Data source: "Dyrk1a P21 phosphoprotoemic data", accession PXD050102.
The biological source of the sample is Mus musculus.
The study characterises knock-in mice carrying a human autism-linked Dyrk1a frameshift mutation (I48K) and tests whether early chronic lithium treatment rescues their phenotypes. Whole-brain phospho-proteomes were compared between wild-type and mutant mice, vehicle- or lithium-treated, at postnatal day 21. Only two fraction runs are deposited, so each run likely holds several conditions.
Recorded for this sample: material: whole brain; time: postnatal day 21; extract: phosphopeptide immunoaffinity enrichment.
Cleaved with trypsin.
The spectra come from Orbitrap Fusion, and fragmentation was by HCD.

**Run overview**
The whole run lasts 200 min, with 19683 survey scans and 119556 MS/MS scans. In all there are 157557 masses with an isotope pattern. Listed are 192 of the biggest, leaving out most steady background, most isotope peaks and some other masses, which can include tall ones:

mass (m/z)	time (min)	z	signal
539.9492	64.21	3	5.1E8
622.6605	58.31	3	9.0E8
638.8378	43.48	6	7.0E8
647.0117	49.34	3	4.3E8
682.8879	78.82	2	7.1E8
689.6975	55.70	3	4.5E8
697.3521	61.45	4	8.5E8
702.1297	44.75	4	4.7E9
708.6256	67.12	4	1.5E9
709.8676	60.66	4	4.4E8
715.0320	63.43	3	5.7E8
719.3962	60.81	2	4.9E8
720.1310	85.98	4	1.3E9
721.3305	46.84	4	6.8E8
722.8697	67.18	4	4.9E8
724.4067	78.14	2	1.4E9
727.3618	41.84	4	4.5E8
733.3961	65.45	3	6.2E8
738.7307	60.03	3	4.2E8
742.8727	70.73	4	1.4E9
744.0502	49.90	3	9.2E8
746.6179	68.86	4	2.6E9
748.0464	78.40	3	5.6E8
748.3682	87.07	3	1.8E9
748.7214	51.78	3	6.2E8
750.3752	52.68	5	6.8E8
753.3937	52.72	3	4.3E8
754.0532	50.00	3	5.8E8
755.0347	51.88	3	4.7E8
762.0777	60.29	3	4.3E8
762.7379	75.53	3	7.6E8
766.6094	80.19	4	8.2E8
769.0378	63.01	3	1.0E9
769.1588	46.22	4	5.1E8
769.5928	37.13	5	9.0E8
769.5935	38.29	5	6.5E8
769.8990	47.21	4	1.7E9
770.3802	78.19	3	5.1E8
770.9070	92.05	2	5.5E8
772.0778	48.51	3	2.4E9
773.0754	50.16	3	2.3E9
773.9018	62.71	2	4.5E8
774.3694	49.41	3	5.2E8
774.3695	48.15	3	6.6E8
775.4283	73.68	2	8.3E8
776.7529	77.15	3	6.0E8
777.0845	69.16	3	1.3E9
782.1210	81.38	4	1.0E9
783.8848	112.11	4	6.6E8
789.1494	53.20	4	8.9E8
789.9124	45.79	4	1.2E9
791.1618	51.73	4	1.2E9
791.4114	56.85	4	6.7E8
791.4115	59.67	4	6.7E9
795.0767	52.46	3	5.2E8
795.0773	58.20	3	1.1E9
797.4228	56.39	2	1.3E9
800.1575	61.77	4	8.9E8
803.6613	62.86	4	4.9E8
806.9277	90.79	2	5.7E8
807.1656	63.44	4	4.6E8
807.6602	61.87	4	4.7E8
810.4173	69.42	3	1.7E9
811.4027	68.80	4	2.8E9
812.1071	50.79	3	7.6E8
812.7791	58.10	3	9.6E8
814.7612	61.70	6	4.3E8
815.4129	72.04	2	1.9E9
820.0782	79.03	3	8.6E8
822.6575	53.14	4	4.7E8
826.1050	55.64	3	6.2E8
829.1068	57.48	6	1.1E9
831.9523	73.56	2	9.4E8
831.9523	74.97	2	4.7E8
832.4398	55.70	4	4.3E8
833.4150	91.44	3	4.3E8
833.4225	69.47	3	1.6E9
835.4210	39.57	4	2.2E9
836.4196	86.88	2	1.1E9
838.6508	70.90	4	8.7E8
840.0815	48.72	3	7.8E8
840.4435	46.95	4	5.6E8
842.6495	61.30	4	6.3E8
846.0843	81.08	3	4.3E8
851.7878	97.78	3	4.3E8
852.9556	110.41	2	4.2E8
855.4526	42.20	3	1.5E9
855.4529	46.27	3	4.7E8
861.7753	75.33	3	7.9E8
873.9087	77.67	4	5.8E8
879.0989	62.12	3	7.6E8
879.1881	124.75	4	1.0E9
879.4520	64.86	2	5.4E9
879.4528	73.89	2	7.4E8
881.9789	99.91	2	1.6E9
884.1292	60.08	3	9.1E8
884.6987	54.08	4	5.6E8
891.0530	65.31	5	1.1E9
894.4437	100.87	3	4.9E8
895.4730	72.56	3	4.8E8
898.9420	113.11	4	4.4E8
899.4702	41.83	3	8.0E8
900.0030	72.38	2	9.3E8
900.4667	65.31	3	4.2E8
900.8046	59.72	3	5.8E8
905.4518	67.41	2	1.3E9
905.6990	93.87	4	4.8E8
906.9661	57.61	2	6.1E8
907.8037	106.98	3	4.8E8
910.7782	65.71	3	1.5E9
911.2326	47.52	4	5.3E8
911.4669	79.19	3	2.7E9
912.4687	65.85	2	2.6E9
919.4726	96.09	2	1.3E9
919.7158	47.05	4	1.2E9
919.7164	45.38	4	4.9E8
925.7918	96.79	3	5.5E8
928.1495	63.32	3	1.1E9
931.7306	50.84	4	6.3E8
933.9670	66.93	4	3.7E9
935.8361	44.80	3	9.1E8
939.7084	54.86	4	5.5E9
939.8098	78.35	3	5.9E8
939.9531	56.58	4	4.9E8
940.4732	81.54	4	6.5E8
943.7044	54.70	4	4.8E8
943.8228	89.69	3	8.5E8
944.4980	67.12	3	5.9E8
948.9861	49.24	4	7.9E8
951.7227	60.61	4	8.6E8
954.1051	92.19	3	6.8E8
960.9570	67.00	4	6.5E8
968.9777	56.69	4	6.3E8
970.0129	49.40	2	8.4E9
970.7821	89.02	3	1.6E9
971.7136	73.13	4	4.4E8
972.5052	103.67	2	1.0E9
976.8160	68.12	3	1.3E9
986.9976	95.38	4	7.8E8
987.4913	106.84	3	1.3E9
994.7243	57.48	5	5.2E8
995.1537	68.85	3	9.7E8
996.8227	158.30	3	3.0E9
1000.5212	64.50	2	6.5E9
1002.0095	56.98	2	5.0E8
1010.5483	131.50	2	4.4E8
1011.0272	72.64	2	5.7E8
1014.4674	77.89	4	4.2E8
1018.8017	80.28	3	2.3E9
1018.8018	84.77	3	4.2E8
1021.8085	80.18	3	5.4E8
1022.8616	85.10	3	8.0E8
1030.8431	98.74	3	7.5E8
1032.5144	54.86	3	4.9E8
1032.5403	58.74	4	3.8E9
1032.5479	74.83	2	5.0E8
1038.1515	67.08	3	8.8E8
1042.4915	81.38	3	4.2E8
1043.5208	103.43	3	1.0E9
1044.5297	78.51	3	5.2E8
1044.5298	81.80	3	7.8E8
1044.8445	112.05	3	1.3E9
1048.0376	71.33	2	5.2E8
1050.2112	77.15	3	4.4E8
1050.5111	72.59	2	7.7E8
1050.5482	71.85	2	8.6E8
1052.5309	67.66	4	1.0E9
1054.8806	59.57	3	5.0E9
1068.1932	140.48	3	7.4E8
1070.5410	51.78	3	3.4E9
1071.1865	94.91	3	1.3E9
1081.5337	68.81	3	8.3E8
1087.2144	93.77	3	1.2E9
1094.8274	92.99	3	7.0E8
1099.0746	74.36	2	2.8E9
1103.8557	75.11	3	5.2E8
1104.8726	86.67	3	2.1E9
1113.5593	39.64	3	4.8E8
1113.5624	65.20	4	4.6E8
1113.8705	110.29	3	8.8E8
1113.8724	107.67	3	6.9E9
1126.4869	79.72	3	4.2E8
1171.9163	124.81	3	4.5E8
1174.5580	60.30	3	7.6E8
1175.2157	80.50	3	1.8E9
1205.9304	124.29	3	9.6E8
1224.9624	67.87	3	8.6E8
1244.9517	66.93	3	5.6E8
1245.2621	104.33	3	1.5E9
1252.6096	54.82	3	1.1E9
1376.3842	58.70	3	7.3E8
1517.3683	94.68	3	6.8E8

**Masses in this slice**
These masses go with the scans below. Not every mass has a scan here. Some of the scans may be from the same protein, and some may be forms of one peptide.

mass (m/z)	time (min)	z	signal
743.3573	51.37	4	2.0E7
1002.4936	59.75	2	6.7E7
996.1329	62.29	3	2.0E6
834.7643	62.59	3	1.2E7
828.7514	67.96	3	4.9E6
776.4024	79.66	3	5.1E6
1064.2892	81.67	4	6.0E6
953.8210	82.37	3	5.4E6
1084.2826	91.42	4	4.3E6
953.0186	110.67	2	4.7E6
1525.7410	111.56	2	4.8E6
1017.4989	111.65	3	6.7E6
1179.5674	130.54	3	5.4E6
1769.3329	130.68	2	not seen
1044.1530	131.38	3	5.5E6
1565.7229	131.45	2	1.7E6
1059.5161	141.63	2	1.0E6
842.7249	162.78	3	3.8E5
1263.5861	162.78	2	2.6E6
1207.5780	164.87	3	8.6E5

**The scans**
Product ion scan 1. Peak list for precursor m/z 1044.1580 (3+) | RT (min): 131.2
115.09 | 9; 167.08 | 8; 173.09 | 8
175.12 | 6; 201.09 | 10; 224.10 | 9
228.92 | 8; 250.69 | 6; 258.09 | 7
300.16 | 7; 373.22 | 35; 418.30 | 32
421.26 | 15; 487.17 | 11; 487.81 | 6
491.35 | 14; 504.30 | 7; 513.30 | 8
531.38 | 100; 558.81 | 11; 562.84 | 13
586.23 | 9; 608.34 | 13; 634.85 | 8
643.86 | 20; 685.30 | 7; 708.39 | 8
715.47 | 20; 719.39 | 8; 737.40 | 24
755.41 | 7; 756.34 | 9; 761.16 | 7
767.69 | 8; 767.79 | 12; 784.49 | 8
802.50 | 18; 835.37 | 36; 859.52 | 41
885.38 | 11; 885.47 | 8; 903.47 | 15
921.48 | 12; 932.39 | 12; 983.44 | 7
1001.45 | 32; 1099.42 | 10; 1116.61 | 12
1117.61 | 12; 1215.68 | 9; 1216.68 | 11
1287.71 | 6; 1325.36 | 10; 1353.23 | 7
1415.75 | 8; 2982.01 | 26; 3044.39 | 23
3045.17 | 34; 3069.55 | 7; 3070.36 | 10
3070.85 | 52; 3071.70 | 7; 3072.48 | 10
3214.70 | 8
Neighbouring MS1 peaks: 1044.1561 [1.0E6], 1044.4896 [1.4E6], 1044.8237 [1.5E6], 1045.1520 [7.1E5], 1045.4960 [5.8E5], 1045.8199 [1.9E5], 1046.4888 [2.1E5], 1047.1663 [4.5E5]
Peak labels: 175.12 is y1 | 373.22 is y3 | 835.37 is y7 | 1099.42 is y9 | 418.30 is b1 | 531.38 is b2 | 715.47 is b4 | 802.50 is b5 | 859.52 is b6 | 1116.61 is b8 | 1215.68 is b9 | 1415.75 is b11 | 737.40 is y7-H3PO4 | 1001.45 is y9-H3PO4 | 784.49 is b5-H2O | 173.09 is int TA | 201.09 is int AE | 258.09 is int PC(cam) | 300.16 is int VAE | 586.23 is int PSSGPC(cam) | 1117.61 is b8 13C | 1216.68 is b9 13C
Peptide candidates:
1. (tmtpro)-LLPSSGPC(cam)VAEVSTAEEPS(ph)PPST(ph)PTR, 70%
2. (tmtpro)-LLPSSGPC(cam)VAEVSTAEEPS(ph)PPS(ph)TPTR, 20%
These differ only in where the modification sits.

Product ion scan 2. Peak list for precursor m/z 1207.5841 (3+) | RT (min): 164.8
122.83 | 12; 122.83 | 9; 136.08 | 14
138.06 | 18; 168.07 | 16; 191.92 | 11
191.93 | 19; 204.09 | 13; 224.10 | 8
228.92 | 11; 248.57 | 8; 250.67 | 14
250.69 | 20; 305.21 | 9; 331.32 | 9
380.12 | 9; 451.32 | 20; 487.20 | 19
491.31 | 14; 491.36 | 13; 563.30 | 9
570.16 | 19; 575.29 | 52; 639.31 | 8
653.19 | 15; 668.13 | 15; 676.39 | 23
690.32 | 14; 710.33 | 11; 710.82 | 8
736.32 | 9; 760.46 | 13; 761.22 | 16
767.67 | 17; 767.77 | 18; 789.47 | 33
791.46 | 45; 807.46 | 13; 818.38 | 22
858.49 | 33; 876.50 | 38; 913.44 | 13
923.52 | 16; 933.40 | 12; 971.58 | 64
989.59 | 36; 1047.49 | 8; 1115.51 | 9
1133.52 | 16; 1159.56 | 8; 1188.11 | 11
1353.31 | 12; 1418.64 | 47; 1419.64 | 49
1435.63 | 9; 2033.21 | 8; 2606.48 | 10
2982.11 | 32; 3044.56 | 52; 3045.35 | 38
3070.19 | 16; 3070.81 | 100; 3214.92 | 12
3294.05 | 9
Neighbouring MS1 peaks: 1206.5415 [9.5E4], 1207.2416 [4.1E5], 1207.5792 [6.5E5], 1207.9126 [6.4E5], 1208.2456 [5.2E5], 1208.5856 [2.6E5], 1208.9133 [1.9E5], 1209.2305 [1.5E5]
Peak labels: 575.29 is y6 | 690.32 is y7 | 818.38 is y8 | 933.40 is y9 | 1133.52 is y11 | 1418.64 is y14 | 563.30 is b2 | 676.39 is b3 | 789.47 is b4 | 876.50 is b5 | 989.59 is b6 | 1115.51 is y11-H2O | 858.49 is b5-H2O | 971.58 is b6-H2O | 305.21 is cleaved tag | 1419.64 is y14 13C
Peptide candidates:
1. (tmtpro)-EELISIPEFS(ph)PVSEM(ox)IPGMSLDQN(deam)GTGNAR selected as M+1, 90%

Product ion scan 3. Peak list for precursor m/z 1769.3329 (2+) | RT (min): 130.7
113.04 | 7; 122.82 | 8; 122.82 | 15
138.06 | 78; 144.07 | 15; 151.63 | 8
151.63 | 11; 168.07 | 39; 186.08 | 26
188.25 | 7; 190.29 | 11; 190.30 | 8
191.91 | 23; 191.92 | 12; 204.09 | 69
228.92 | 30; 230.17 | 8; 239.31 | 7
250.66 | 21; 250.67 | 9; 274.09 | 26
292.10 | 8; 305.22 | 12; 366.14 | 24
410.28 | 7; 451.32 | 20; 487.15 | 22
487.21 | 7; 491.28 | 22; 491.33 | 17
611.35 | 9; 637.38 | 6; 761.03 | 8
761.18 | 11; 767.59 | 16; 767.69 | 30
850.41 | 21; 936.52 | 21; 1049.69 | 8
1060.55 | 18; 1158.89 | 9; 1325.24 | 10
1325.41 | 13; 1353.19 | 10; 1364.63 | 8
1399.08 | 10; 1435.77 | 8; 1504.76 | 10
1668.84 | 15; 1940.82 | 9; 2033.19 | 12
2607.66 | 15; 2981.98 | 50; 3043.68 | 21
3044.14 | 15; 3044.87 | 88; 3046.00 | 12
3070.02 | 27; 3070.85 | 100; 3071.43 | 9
Peak labels: 451.32 is y1 | 611.35 is y2 | 936.52 is y5 | 1504.76 is y10 | 850.41 is b5 | 1060.55 is b7 | 305.22 is cleaved tag
Peptide candidates:
1. (tmtpro)-AEESEPLPS(ph)C(cam)PGSPPLPDDLQPLDC(cam)K(tmtpro) selected as M+1, 35%
2. (tmtpro)-AEESEPLPSC(cam)PGS(ph)PPLPDDLQPLDC(cam)K(tmtpro) selected as M+1, 25%
These differ only in where the modification sits.

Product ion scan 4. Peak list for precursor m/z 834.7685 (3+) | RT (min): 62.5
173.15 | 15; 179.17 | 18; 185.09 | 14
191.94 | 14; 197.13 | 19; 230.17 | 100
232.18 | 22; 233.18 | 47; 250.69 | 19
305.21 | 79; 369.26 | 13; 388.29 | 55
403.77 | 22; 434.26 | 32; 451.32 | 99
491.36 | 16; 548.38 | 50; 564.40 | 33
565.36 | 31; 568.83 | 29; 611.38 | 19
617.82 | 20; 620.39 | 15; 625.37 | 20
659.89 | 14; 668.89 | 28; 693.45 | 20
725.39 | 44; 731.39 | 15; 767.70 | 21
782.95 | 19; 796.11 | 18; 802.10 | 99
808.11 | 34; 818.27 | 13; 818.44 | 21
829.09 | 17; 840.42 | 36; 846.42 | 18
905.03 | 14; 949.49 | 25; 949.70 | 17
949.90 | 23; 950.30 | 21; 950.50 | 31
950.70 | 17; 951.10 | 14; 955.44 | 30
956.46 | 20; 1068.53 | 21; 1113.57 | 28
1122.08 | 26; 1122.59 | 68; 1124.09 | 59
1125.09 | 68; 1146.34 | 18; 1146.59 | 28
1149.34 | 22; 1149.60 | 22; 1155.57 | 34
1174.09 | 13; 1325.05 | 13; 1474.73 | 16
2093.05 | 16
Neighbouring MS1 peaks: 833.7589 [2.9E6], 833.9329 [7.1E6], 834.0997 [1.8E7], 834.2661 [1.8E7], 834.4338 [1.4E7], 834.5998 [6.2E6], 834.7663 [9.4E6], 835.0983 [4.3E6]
Peak labels: 451.32 is y1 | 565.36 is y2 | 725.39 is y3 | 840.42 is y4 | 955.44 is y5 | 1068.53 is y6 | 1155.57 is y7 | 369.26 is b1++ | 617.82 is b5++ | 403.77 is b2-H3PO4++ | 568.83 is b5-H3PO4++ | 625.37 is b6-H3PO4++ | 668.89 is b7-H3PO4++ | 782.95 is b9-H3PO4++ | 802.10 is prec-H3PO4+++ | 829.09 is prec-NH3+++ | 305.21 is cleaved tag
Peptide candidates:
1. (tmtpro)-K(tmtpro)S(ph)SENLSLDDC(cam)NK(tmtpro), 85%
2. (tmtpro)-K(tmtpro)SS(ph)ENLSLDDC(cam)NK(tmtpro), 10%
These differ only in where the modification sits.

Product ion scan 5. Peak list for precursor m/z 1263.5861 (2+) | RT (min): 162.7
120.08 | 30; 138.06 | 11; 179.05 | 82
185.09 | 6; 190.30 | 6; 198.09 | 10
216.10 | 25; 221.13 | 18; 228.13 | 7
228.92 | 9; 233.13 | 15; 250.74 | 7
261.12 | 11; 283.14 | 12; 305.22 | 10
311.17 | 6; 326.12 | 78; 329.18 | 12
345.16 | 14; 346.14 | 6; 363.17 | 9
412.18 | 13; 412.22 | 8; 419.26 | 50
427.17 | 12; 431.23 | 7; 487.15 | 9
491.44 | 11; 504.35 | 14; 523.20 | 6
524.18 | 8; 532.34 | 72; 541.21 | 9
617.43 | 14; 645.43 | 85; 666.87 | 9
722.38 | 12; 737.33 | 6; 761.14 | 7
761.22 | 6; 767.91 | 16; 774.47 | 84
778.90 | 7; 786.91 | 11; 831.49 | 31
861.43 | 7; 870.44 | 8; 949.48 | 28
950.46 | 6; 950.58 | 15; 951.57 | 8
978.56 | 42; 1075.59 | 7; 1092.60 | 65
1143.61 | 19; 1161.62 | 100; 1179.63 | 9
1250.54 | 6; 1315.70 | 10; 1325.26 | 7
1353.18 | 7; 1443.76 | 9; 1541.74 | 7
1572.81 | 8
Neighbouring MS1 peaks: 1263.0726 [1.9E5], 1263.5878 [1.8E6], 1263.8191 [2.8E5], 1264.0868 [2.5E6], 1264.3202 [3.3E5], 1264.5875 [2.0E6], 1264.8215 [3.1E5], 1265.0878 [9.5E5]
Peak labels: 179.05 is y1 | 326.12 is y2 | 427.17 is y3 | 541.21 is y4 | 419.26 is b1 | 532.34 is b2 | 645.43 is b3 | 774.47 is b4 | 831.49 is b5 | 978.56 is b6 | 1092.60 is b7 | 1541.74 is b11 | 523.20 is y4-H2O | 524.18 is y4-NH3 | 737.33 is y6-H2O | 1250.54 is y11-NH3 | 1161.62 is b8-H3PO4 | 1315.70 is b10-H3PO4 | 1443.76 is b11-H3PO4 | 1572.81 is b12-H3PO4 | 504.35 is a2 | 617.43 is a3 | 198.09 is int NT-H2O | 216.10 is int NT | 228.13 is int LN | 283.14 is int PGQ | 311.17 is int TLN-H2O | 329.18 is int TLN | 345.16 is int NTF-H2O | 363.17 is int NTF | 412.18 is int PGQE | 120.08 is immonium F | 305.22 is cleaved tag
Peptide candidates:
1. (tmtpro)-NLIEGFNS(ph)PGQETTLNTFC(cam), 99%

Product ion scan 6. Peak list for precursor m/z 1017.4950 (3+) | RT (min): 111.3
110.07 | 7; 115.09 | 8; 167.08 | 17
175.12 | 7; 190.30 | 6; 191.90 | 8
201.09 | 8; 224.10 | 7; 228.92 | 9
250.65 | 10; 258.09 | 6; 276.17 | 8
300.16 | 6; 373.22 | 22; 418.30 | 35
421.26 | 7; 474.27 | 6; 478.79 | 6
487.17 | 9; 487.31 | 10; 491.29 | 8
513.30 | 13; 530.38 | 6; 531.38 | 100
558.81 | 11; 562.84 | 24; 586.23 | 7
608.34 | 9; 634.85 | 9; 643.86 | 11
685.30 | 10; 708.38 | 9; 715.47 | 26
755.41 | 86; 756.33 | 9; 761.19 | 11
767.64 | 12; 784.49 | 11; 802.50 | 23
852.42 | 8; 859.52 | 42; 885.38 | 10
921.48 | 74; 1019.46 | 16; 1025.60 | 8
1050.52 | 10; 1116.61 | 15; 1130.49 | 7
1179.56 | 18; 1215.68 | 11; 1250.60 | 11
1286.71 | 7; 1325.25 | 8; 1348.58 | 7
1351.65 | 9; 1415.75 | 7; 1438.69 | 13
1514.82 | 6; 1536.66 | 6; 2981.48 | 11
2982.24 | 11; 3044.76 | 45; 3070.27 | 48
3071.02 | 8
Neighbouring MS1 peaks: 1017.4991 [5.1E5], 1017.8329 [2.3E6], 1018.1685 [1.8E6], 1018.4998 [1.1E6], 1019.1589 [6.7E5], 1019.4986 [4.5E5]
Peak labels: 175.12 is y1 | 276.17 is y2 | 373.22 is y3 | 474.27 is y4 | 755.41 is y7 | 1019.46 is y9 | 1348.58 is y12 | 1536.66 is y14 | 418.30 is b1 | 531.38 is b2 | 715.47 is b4 | 802.50 is b5 | 859.52 is b6 | 1116.61 is b8 | 1215.68 is b9 | 1286.71 is b10 | 1415.75 is b11 | 1514.82 is b12 | 921.48 is y9-H3PO4 | 1050.52 is y10-H3PO4 | 1130.49 is y10-H2O | 1179.56 is y11-H3PO4 | 1250.60 is y12-H3PO4 | 1351.65 is y13-H3PO4 | 1438.69 is y14-H3PO4 | 784.49 is b5-H2O | 201.09 is int AE | 258.09 is int PC(cam) | 300.16 is int VAE | 586.23 is int PSSGPC(cam)
Peptide candidates:
1. (tmtpro)-LLPSSGPC(cam)VAEVSTAEEPS(ph)PPSTPTR, 99%

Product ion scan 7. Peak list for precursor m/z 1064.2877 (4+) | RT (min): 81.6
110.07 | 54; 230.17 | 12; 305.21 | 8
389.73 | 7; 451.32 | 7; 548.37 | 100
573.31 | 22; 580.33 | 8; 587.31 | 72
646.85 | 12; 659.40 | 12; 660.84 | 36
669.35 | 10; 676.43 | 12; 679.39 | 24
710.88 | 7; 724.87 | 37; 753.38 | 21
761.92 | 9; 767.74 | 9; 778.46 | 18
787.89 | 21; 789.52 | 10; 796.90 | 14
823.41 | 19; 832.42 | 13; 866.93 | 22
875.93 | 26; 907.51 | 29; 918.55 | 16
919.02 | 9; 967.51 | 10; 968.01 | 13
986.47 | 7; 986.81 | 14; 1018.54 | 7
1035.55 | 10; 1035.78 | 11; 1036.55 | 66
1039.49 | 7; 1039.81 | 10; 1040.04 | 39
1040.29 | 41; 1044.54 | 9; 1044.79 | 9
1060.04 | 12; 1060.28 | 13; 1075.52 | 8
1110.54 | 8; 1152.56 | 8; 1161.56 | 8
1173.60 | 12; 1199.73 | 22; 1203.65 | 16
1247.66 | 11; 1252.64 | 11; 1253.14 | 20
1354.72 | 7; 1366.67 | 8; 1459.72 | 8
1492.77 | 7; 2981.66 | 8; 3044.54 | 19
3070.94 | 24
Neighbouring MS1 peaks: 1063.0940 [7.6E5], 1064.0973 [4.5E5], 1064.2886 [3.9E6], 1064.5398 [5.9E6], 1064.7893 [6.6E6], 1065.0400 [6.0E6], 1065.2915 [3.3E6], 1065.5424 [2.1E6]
Peak labels: 451.32 is y1 | 548.37 is y2 | 676.43 is y3 | 789.52 is y4 | 1199.73 is y8 | 761.92 is y10++ | 967.51 is y15++ | 1252.64 is y21++ | 580.33 is b3 | 679.39 is b4 | 778.46 is b5 | 907.51 is b6 | 1036.55 is b7 | 1173.60 is b8 | 587.31 is b8++ | 660.84 is b9++ | 724.87 is b10++ | 753.38 is b11++ | 796.90 is b12++ | 832.42 is b13++ | 875.93 is b14++ | 1110.54 is b19++ | 659.40 is y3-NH3 | 1044.54 is y17-H2O++ | 1203.65 is y21-H3PO4++ | 1354.72 is y25-H3PO4++ | 1018.54 is b7-H2O | 787.89 is b12-H2O++ | 823.41 is b13-H2O++ | 866.93 is b14-H2O++ | 1152.56 is b20-NH3++ | 1060.04 is prec-NH3++++ | 110.07 is immonium H | 305.21 is cleaved tag | 968.01 is y15++ 13C | 1060.28 is prec-NH3++++ 13C | 1253.14 is y21++ 13C
Peptide candidates:
1. (tmtpro)-TSSVVEEHFQGSASPTEAATPAAGDRS(ph)PALEIQPK(tmtpro), 98%

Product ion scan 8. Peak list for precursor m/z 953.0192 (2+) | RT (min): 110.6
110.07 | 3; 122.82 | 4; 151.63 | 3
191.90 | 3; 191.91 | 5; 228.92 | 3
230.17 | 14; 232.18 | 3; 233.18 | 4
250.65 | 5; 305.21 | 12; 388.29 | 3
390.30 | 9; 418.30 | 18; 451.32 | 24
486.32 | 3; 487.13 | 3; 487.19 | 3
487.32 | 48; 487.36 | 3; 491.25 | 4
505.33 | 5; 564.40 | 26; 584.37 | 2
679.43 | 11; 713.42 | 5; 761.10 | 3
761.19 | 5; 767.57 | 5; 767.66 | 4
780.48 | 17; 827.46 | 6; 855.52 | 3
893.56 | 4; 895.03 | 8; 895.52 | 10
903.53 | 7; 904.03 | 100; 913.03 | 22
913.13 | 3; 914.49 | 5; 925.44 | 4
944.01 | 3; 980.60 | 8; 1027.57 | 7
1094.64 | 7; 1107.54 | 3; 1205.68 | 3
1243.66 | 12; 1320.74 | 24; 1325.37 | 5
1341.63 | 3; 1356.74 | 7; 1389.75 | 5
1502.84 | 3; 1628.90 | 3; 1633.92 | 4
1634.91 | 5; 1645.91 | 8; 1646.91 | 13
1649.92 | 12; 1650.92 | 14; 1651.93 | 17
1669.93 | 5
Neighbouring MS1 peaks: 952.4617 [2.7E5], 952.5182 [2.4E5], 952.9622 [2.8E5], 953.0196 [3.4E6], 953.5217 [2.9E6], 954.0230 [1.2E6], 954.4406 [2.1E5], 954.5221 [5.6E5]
Peak labels: 451.32 is y1 | 564.40 is y2 | 679.43 is y3 | 780.48 is y4 | 893.56 is y5 | 980.60 is y6 | 1094.64 is y7 | 1320.74 is y9 | 418.30 is b1 | 925.44 is b5 | 1341.63 is b9 | 1205.68 is y8-H2O | 1389.75 is y10-H3PO4 | 487.32 is b2-H3PO4 | 584.37 is b3-H3PO4 | 713.42 is b4-H3PO4 | 827.46 is b5-H3PO4 | 914.49 is b6-H3PO4 | 1027.57 is b7-H3PO4 | 1107.54 is b7-H2O | 1243.66 is b9-H3PO4 | 1356.74 is b10-H3PO4 | 390.30 is a1 | 904.03 is prec-H3PO4++ | 944.01 is prec-H2O++ | 305.21 is cleaved tag
Peptide candidates:
1. (tmtpro)-LS(ph)PENSITDLK(tmtpro), 99%

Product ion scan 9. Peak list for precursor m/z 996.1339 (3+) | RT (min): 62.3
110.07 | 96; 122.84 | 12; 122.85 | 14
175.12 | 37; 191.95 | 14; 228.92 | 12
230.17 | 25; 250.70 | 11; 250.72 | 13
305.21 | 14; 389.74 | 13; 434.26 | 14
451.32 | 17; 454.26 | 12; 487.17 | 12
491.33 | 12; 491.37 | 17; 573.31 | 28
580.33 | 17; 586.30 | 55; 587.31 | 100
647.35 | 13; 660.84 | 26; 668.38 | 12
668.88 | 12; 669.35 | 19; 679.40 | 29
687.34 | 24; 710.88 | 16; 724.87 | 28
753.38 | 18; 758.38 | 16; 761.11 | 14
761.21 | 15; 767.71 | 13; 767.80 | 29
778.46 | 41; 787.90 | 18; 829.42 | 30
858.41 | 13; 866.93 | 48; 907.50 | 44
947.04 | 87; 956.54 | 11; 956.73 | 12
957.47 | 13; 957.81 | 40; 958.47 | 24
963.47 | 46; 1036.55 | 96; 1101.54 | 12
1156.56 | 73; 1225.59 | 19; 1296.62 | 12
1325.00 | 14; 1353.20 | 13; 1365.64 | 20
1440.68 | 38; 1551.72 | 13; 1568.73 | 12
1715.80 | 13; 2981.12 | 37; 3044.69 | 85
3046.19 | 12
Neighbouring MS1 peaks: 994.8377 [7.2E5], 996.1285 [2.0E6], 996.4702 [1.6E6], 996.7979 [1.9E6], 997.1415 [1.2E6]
Compared with scan 7, the neutral mass is about 1267.74 Da lighter. The peaks in common include scan 7's b4, b5, b6, b7, b8++, b9++, b10++ and b11++.
Peak labels: 175.12 is y1 | 586.30 is y6 | 687.34 is y7 | 758.38 is y8 | 829.42 is y9 | 958.47 is y10 | 1156.56 is y12 | 580.33 is b3 | 679.40 is b4 | 778.46 is b5 | 907.50 is b6 | 1036.55 is b7 | 587.31 is b8++ | 660.84 is b9++ | 724.87 is b10++ | 753.38 is b11++ | 1225.59 is y13-H3PO4 | 1296.62 is y14-H3PO4 | 1440.68 is y16-H3PO4 | 1568.73 is y17-H3PO4 | 1715.80 is y18-H3PO4 | 858.41 is y18-H3PO4++ | 787.90 is b12-H2O++ | 866.93 is b14-H3PO4++ | 1101.54 is b19-H3PO4++ | 963.47 is prec-H3PO4+++ | 110.07 is immonium H | 305.21 is cleaved tag
Peptide candidates:
1. (tmtpro)-TSSVVEEHFQGSAS(ph)PTEAATPAAGDR, 95%

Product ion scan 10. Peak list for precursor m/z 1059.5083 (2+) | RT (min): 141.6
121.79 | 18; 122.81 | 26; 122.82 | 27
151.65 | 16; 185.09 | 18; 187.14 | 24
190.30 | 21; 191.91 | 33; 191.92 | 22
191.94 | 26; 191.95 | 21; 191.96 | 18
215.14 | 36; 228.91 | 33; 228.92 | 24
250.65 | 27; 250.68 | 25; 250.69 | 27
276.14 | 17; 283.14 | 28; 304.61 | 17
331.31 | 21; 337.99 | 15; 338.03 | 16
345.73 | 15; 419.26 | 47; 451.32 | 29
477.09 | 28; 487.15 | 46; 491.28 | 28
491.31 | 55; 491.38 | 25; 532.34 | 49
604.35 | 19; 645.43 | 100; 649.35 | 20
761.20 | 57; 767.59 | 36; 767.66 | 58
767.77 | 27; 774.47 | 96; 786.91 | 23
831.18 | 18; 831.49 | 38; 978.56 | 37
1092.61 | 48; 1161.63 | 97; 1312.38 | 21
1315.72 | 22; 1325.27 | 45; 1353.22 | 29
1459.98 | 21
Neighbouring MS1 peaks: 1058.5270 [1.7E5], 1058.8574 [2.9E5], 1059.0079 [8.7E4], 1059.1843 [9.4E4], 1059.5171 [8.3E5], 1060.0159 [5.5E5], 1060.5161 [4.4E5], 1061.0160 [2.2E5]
Against scan 5, this peptide measures about 408.16 Da lighter. The peaks in common include scan 5's b1, b2, b3, b4, b5, b6 and b7.
Peak labels: 419.26 is b1 | 532.34 is b2 | 645.43 is b3 | 774.47 is b4 | 831.49 is b5 | 978.56 is b6 | 1092.61 is b7 | 1161.63 is b8-H3PO4 | 283.14 is int PGQ
Peptide candidates:
1. (tmtpro)-NLIEGFNS(ph)PGQETTLN, 85%
2. (tmtpro)-NLIEGFNSPGQET(ph)TLN, 10%
These differ only in where the modification sits.

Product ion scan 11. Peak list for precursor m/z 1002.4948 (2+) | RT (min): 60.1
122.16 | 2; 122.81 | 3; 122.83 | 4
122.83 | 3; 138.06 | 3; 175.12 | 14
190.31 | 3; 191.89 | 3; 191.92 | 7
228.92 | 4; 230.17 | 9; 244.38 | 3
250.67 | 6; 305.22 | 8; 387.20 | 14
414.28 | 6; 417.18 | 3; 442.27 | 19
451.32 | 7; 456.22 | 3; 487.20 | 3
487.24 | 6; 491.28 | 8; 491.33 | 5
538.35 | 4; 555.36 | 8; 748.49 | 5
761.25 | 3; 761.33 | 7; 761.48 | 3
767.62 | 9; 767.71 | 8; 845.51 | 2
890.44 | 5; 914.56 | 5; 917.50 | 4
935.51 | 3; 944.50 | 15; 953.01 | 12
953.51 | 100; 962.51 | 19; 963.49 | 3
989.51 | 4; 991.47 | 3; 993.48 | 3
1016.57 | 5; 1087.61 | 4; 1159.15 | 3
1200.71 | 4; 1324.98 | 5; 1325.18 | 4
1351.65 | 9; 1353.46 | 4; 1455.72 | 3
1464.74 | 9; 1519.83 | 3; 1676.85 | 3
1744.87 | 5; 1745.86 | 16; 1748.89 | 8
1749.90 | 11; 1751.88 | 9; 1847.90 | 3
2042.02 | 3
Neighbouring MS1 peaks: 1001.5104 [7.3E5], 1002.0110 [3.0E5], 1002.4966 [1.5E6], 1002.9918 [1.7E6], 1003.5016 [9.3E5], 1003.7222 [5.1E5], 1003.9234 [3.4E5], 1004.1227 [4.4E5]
Peak labels: 175.12 is y1 | 387.20 is y3 | 442.27 is b1 | 555.36 is b2 | 917.50 is b6 | 1016.57 is b7 | 1087.61 is b8 | 456.22 is y4-H3PO4 | 890.44 is y8-H3PO4 | 989.51 is y9-H3PO4 | 1351.65 is y13-H3PO4 | 1464.74 is y14-H3PO4 | 414.28 is a1 | 953.51 is prec-H3PO4++ | 993.48 is prec-H2O++ | 305.22 is cleaved tag
Peptide candidates:
1. (tmtpro)-HLSSSTVAISYS(ph)PDR, 95%

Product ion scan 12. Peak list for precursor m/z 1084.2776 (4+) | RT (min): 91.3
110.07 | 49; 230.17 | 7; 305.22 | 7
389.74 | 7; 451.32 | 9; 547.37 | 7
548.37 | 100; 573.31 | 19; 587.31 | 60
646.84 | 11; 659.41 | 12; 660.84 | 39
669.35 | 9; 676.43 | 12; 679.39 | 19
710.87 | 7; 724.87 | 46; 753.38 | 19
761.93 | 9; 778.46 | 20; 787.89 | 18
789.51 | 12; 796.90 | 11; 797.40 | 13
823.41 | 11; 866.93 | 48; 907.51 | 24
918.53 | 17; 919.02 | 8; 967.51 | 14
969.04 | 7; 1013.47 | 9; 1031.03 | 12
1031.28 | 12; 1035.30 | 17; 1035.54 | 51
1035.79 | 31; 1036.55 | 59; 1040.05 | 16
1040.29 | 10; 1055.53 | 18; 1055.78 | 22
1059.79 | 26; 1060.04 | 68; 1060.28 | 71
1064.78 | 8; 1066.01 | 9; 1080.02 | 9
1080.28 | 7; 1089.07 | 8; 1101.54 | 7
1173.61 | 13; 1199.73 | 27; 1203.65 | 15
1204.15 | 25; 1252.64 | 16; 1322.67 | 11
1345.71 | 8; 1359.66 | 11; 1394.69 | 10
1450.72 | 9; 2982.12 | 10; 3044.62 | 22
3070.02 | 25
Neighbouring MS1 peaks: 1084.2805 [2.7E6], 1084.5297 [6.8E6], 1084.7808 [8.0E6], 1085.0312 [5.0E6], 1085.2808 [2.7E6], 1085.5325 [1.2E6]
Against scan 7, this peptide measures about 79.96 Da heavier. Recurring here: scan 7's y1, y2, y3, y4, y8, y10++, y15++ and y21++.
Peak labels: 451.32 is y1 | 548.37 is y2 | 676.43 is y3 | 789.51 is y4 | 1199.73 is y8 | 761.93 is y10++ | 967.51 is y15++ | 1089.07 is y18++ | 1252.64 is y21++ | 679.39 is b4 | 778.46 is b5 | 907.51 is b6 | 1036.55 is b7 | 1173.61 is b8 | 587.31 is b8++ | 660.84 is b9++ | 724.87 is b10++ | 753.38 is b11++ | 796.90 is b12++ | 659.41 is y3-NH3 | 969.04 is y16-H3PO4++ | 1203.65 is y21-H3PO4++ | 1322.67 is y23-H3PO4++ | 1394.69 is y25-H3PO4++ | 787.89 is b12-H2O++ | 823.41 is b13-H2O++ | 866.93 is b14-H3PO4++ | 1066.01 is b18-H3PO4++ | 1101.54 is b19-H3PO4++ | 1059.79 is prec-H3PO4++++ | 1080.02 is prec-NH3++++ | 110.07 is immonium H | 305.22 is cleaved tag | 797.40 is b12++ 13C | 1060.04 is prec-H3PO4++++ 13C | 1060.28 is prec-H3PO4++++ 13C2 | 1204.15 is y21-H3PO4++ 13C
Peptide candidates:
1. (tmtpro)-TSSVVEEHFQGSAS(ph)PTEAATPAAGDRS(ph)PALEIQPK(tmtpro), 85%
2. (tmtpro)-TSSVVEEHFQGS(ph)ASPTEAATPAAGDRS(ph)PALEIQPK(tmtpro), 10%
These differ only in where the modification sits.

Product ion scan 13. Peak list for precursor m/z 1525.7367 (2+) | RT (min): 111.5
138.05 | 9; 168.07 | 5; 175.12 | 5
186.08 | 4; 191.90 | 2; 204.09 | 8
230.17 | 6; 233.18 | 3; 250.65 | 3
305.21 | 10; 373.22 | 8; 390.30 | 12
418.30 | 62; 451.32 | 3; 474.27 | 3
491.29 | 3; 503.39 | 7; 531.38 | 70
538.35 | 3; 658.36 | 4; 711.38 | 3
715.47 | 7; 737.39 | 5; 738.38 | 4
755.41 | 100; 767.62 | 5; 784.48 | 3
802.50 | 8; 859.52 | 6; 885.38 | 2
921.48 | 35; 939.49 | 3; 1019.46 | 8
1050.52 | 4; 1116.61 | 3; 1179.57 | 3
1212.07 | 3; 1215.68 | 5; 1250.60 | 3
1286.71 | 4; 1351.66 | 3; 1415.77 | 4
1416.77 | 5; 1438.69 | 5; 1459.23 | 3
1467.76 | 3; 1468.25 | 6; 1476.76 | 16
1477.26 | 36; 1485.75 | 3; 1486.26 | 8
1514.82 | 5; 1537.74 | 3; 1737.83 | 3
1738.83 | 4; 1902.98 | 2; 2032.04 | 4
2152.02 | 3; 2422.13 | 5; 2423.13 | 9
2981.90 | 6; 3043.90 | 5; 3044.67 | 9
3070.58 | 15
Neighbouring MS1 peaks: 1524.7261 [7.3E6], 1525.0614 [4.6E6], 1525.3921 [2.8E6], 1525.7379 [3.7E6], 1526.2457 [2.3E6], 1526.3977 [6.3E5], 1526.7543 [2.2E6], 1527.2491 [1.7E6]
The same neutral mass as scan 6, in a different charge state and at about the same time. Recurring here: that scan's b9, b10, b12, y1, y3, y4, y7 and y9.
Peak labels: 175.12 is y1 | 373.22 is y3 | 474.27 is y4 | 658.36 is y6 | 755.41 is y7 | 1019.46 is y9 | 418.30 is b1 | 531.38 is b2 | 715.47 is b4 | 802.50 is b5 | 859.52 is b6 | 1116.61 is b8 | 1215.68 is b9 | 1286.71 is b10 | 1514.82 is b12 | 1902.98 is b16 | 2032.04 is b17 | 737.39 is y7-H2O | 738.38 is y7-NH3 | 921.48 is y9-H3PO4 | 1050.52 is y10-H3PO4 | 1179.57 is y11-H3PO4 | 1250.60 is y12-H3PO4 | 1351.66 is y13-H3PO4 | 1438.69 is y14-H3PO4 | 1737.83 is y17-H3PO4 | 2422.13 is y24-H3PO4 | 784.48 is b5-H2O | 390.30 is a1 | 503.39 is a2 | 1476.76 is prec-H3PO4++ | 305.21 is cleaved tag | 1477.26 is prec-H3PO4++ 13C | 1738.83 is y17-H3PO4 13C | 2423.13 is y24-H3PO4 13C
Peptide candidates:
1. (tmtpro)-LLPSSGPC(cam)VAEVSTAEEPS(ph)PPSTPTR, 99%

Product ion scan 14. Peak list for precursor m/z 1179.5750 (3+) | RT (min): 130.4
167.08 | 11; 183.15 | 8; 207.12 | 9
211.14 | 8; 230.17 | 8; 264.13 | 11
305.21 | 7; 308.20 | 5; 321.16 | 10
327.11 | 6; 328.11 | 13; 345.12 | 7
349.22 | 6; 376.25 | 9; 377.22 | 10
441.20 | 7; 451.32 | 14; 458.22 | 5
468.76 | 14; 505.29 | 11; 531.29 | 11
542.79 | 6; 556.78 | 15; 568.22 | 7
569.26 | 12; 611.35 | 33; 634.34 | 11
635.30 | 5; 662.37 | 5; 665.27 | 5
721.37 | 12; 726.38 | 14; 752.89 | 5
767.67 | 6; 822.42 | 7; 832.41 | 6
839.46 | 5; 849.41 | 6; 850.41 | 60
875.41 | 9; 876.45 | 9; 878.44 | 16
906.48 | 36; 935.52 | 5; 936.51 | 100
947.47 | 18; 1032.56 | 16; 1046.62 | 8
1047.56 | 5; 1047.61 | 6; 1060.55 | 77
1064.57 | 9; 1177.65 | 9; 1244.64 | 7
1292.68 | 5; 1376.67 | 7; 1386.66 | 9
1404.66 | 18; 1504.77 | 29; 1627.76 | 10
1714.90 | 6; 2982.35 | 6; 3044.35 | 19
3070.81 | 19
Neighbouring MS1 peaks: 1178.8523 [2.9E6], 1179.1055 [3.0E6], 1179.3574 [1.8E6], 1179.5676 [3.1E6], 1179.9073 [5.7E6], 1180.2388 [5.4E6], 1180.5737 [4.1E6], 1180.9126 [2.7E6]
Peak labels: 451.32 is y1 | 611.35 is y2 | 726.38 is y3 | 839.46 is y4 | 936.51 is y5 | 468.76 is y5++ | 1064.57 is y6 | 1177.65 is y7 | 1292.68 is y8 | 1504.77 is y10 | 752.89 is y10++ | 1714.90 is y12 | 906.48 is y13++ | 376.25 is b1 | 505.29 is b2 | 634.34 is b3 | 721.37 is b4 | 850.41 is b5 | 947.47 is b6 | 1060.55 is b7 | 1244.64 is b9 | 1404.66 is b10 | 832.41 is b5-H2O | 1386.66 is b10-H2O | 1627.76 is b13-H3PO4 | 822.42 is a5 | 1032.56 is a7 | 1376.67 is a10 | 183.15 is int PL-CO | 211.14 is int PL | 308.20 is int PLP | 327.11 is int PSC(cam)-H2O | 328.11 is int PDD | 345.12 is int PSC(cam) | 441.20 is int LPDD | 569.26 is int PDDLQ | 635.30 is int PPLPDD | 305.21 is cleaved tag
Peptide candidates:
1. (tmtpro)-AEESEPLPSC(cam)PGS(ph)PPLPDDLQPLDC(cam)K(tmtpro), 99%

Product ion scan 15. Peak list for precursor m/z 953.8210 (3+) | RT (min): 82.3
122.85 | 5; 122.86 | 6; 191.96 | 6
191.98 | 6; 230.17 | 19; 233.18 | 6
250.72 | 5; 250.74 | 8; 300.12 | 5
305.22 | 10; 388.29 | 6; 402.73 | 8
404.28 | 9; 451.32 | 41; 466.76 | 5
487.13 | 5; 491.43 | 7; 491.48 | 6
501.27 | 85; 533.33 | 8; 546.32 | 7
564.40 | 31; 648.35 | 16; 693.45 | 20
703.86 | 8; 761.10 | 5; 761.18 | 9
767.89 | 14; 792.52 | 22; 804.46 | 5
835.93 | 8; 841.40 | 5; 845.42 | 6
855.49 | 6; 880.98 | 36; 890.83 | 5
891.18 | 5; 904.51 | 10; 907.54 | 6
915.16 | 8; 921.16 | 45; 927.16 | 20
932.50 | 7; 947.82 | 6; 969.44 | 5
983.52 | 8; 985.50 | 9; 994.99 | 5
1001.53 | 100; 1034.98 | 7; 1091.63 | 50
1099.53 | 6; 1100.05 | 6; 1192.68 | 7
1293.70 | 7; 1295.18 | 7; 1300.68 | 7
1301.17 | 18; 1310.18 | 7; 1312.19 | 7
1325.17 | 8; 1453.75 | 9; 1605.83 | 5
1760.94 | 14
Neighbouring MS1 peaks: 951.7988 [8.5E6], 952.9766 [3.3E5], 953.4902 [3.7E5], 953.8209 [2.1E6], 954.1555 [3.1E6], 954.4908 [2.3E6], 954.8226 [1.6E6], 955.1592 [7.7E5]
Peak labels: 451.32 is y1 | 564.40 is y2 | 693.45 is y3 | 792.52 is y4 | 907.54 is y5 | 1091.63 is y7 | 546.32 is y7++ | 1192.68 is y8 | 1453.75 is y10 | 1760.94 is y13 | 880.98 is y13++ | 404.28 is b1 | 533.33 is b2 | 648.35 is b3 | 804.46 is b4 | 402.73 is b4++ | 932.50 is b5 | 466.76 is b5++ | 703.86 is b9++ | 1001.53 is b6-H3PO4 | 501.27 is b6-H3PO4++ | 835.93 is b12-H3PO4++ | 985.50 is b15-H3PO4++ | 921.16 is prec-H3PO4+++ | 947.82 is prec-H2O+++ | 300.12 is int PSD | 305.22 is cleaved tag
Peptide candidates:
1. (tmtpro)-VEDRQS(ph)PPLC(cam)TTPSDVELK(tmtpro), 99%

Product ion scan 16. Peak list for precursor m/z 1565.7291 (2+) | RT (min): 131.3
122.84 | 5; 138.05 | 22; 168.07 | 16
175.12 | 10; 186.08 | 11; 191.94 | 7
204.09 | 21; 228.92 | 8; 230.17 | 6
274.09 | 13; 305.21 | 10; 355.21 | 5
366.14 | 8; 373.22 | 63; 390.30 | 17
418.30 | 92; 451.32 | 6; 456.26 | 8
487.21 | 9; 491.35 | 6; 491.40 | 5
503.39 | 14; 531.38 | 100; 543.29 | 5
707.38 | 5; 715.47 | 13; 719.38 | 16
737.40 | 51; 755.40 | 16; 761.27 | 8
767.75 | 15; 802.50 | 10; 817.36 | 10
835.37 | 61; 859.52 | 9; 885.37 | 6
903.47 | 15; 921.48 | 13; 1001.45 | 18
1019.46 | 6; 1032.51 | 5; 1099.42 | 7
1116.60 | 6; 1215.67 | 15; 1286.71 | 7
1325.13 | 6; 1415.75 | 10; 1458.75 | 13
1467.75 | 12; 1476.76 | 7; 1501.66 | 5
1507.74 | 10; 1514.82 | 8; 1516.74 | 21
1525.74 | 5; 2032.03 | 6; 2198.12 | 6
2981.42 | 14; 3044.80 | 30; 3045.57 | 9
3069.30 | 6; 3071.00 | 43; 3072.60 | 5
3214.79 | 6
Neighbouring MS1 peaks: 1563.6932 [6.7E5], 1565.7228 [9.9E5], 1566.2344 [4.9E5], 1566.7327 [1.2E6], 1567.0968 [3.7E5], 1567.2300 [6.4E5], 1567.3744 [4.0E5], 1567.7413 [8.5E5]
Compared with scan 6, the neutral mass is about 79.98 Da heavier. The peaks in common include that scan's b6, b8, b9, b10, b11, b12, y1 and y3. Shifted by that mass: scan 6's y7 to 835.37, y9 to 1099.42.
Peak labels: 175.12 is y1 | 373.22 is y3 | 835.37 is y7 | 1099.42 is y9 | 418.30 is b1 | 531.38 is b2 | 715.47 is b4 | 802.50 is b5 | 859.52 is b6 | 1116.60 is b8 | 1215.67 is b9 | 1286.71 is b10 | 1415.75 is b11 | 1514.82 is b12 | 2032.03 is b17 | 355.21 is y3-H2O | 456.26 is y4-H3PO4 | 543.29 is y5-H3PO4 | 737.40 is y7-H3PO4 | 817.36 is y7-H2O | 1001.45 is y9-H3PO4 | 2198.12 is b19-H3PO4 | 390.30 is a1 | 503.39 is a2 | 1516.74 is prec-H3PO4++ | 305.21 is cleaved tag
Peptide candidates:
1. (tmtpro)-LLPSSGPC(cam)VAEVSTAEEPS(ph)PPST(ph)PTR, 95%

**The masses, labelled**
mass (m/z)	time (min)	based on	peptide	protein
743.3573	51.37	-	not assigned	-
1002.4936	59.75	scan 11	(tmtpro)-HLSSSTVAISYS(ph)PDR	Map7d2
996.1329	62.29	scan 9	(tmtpro)-TSSVVEEHFQGSAS(ph)PTEAATPAAGDR	Zzef1
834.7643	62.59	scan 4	(tmtpro)-K(tmtpro)S(ph)SENLSLDDC(cam)NK(tmtpro) (site uncertain)	Map7d2
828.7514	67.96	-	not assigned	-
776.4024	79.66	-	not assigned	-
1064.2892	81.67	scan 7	(tmtpro)-TSSVVEEHFQGSASPTEAATPAAGDRS(ph)PALEIQPK(tmtpro)	Zzef1
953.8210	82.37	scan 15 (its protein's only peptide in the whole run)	(tmtpro)-VEDRQS(ph)PPLC(cam)TTPSDVELK(tmtpro)	Ankrd34c (rests on one peptide)
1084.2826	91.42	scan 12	(tmtpro)-TSSVVEEHFQGSAS(ph)PTEAATPAAGDRS(ph)PALEIQPK(tmtpro) (site uncertain)	Zzef1
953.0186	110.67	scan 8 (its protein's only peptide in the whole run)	(tmtpro)-LS(ph)PENSITDLK(tmtpro)	Kiz (rests on one peptide)
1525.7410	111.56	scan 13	(tmtpro)-LLPSSGPC(cam)VAEVSTAEEPS(ph)PPSTPTR	Zzef1
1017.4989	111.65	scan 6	(tmtpro)-LLPSSGPC(cam)VAEVSTAEEPS(ph)PPSTPTR	Zzef1
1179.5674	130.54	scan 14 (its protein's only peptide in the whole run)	(tmtpro)-AEESEPLPSC(cam)PGS(ph)PPLPDDLQPLDC(cam)K(tmtpro)	Supt7l (rests on one peptide)
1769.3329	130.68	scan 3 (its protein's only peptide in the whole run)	(tmtpro)-AEESEPLPS(ph)C(cam)PGSPPLPDDLQPLDC(cam)K(tmtpro) selected as M+1 (only a guess)	Supt7l, if the peptide is right (rests on one peptide)
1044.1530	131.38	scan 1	(tmtpro)-LLPSSGPC(cam)VAEVSTAEEPS(ph)PPST(ph)PTR (site uncertain)	Zzef1
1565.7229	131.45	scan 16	(tmtpro)-LLPSSGPC(cam)VAEVSTAEEPS(ph)PPST(ph)PTR	Zzef1
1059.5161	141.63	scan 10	(tmtpro)-NLIEGFNS(ph)PGQETTLN (site uncertain)	Map7d2
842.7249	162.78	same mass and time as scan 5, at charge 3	(tmtpro)-NLIEGFNS(ph)PGQETTLNTFC(cam)	Map7d2
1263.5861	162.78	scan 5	(tmtpro)-NLIEGFNS(ph)PGQETTLNTFC(cam)	Map7d2
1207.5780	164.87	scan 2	(tmtpro)-EELISIPEFS(ph)PVSEM(ox)IPGMSLDQN(deam)GTGNAR selected as M+1	Map7d2

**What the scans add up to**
- Scans 1, 6, 7, 9, 12, 13 and 16: 3 peptides of Zinc finger ZZ-type and EF-hand domain-containing protein 1 (Zzef1, Q5SSH7). These scans cover residues 1462-1522 of its 2924 residues.
- Scans 2, 4, 5, 10 and 11: 5 peptides of MAP7 domain-containing protein 2 (Map7d2, A2AG50). These scans cover residues 237-251, 704-733 and 750-781 of its 781 residues.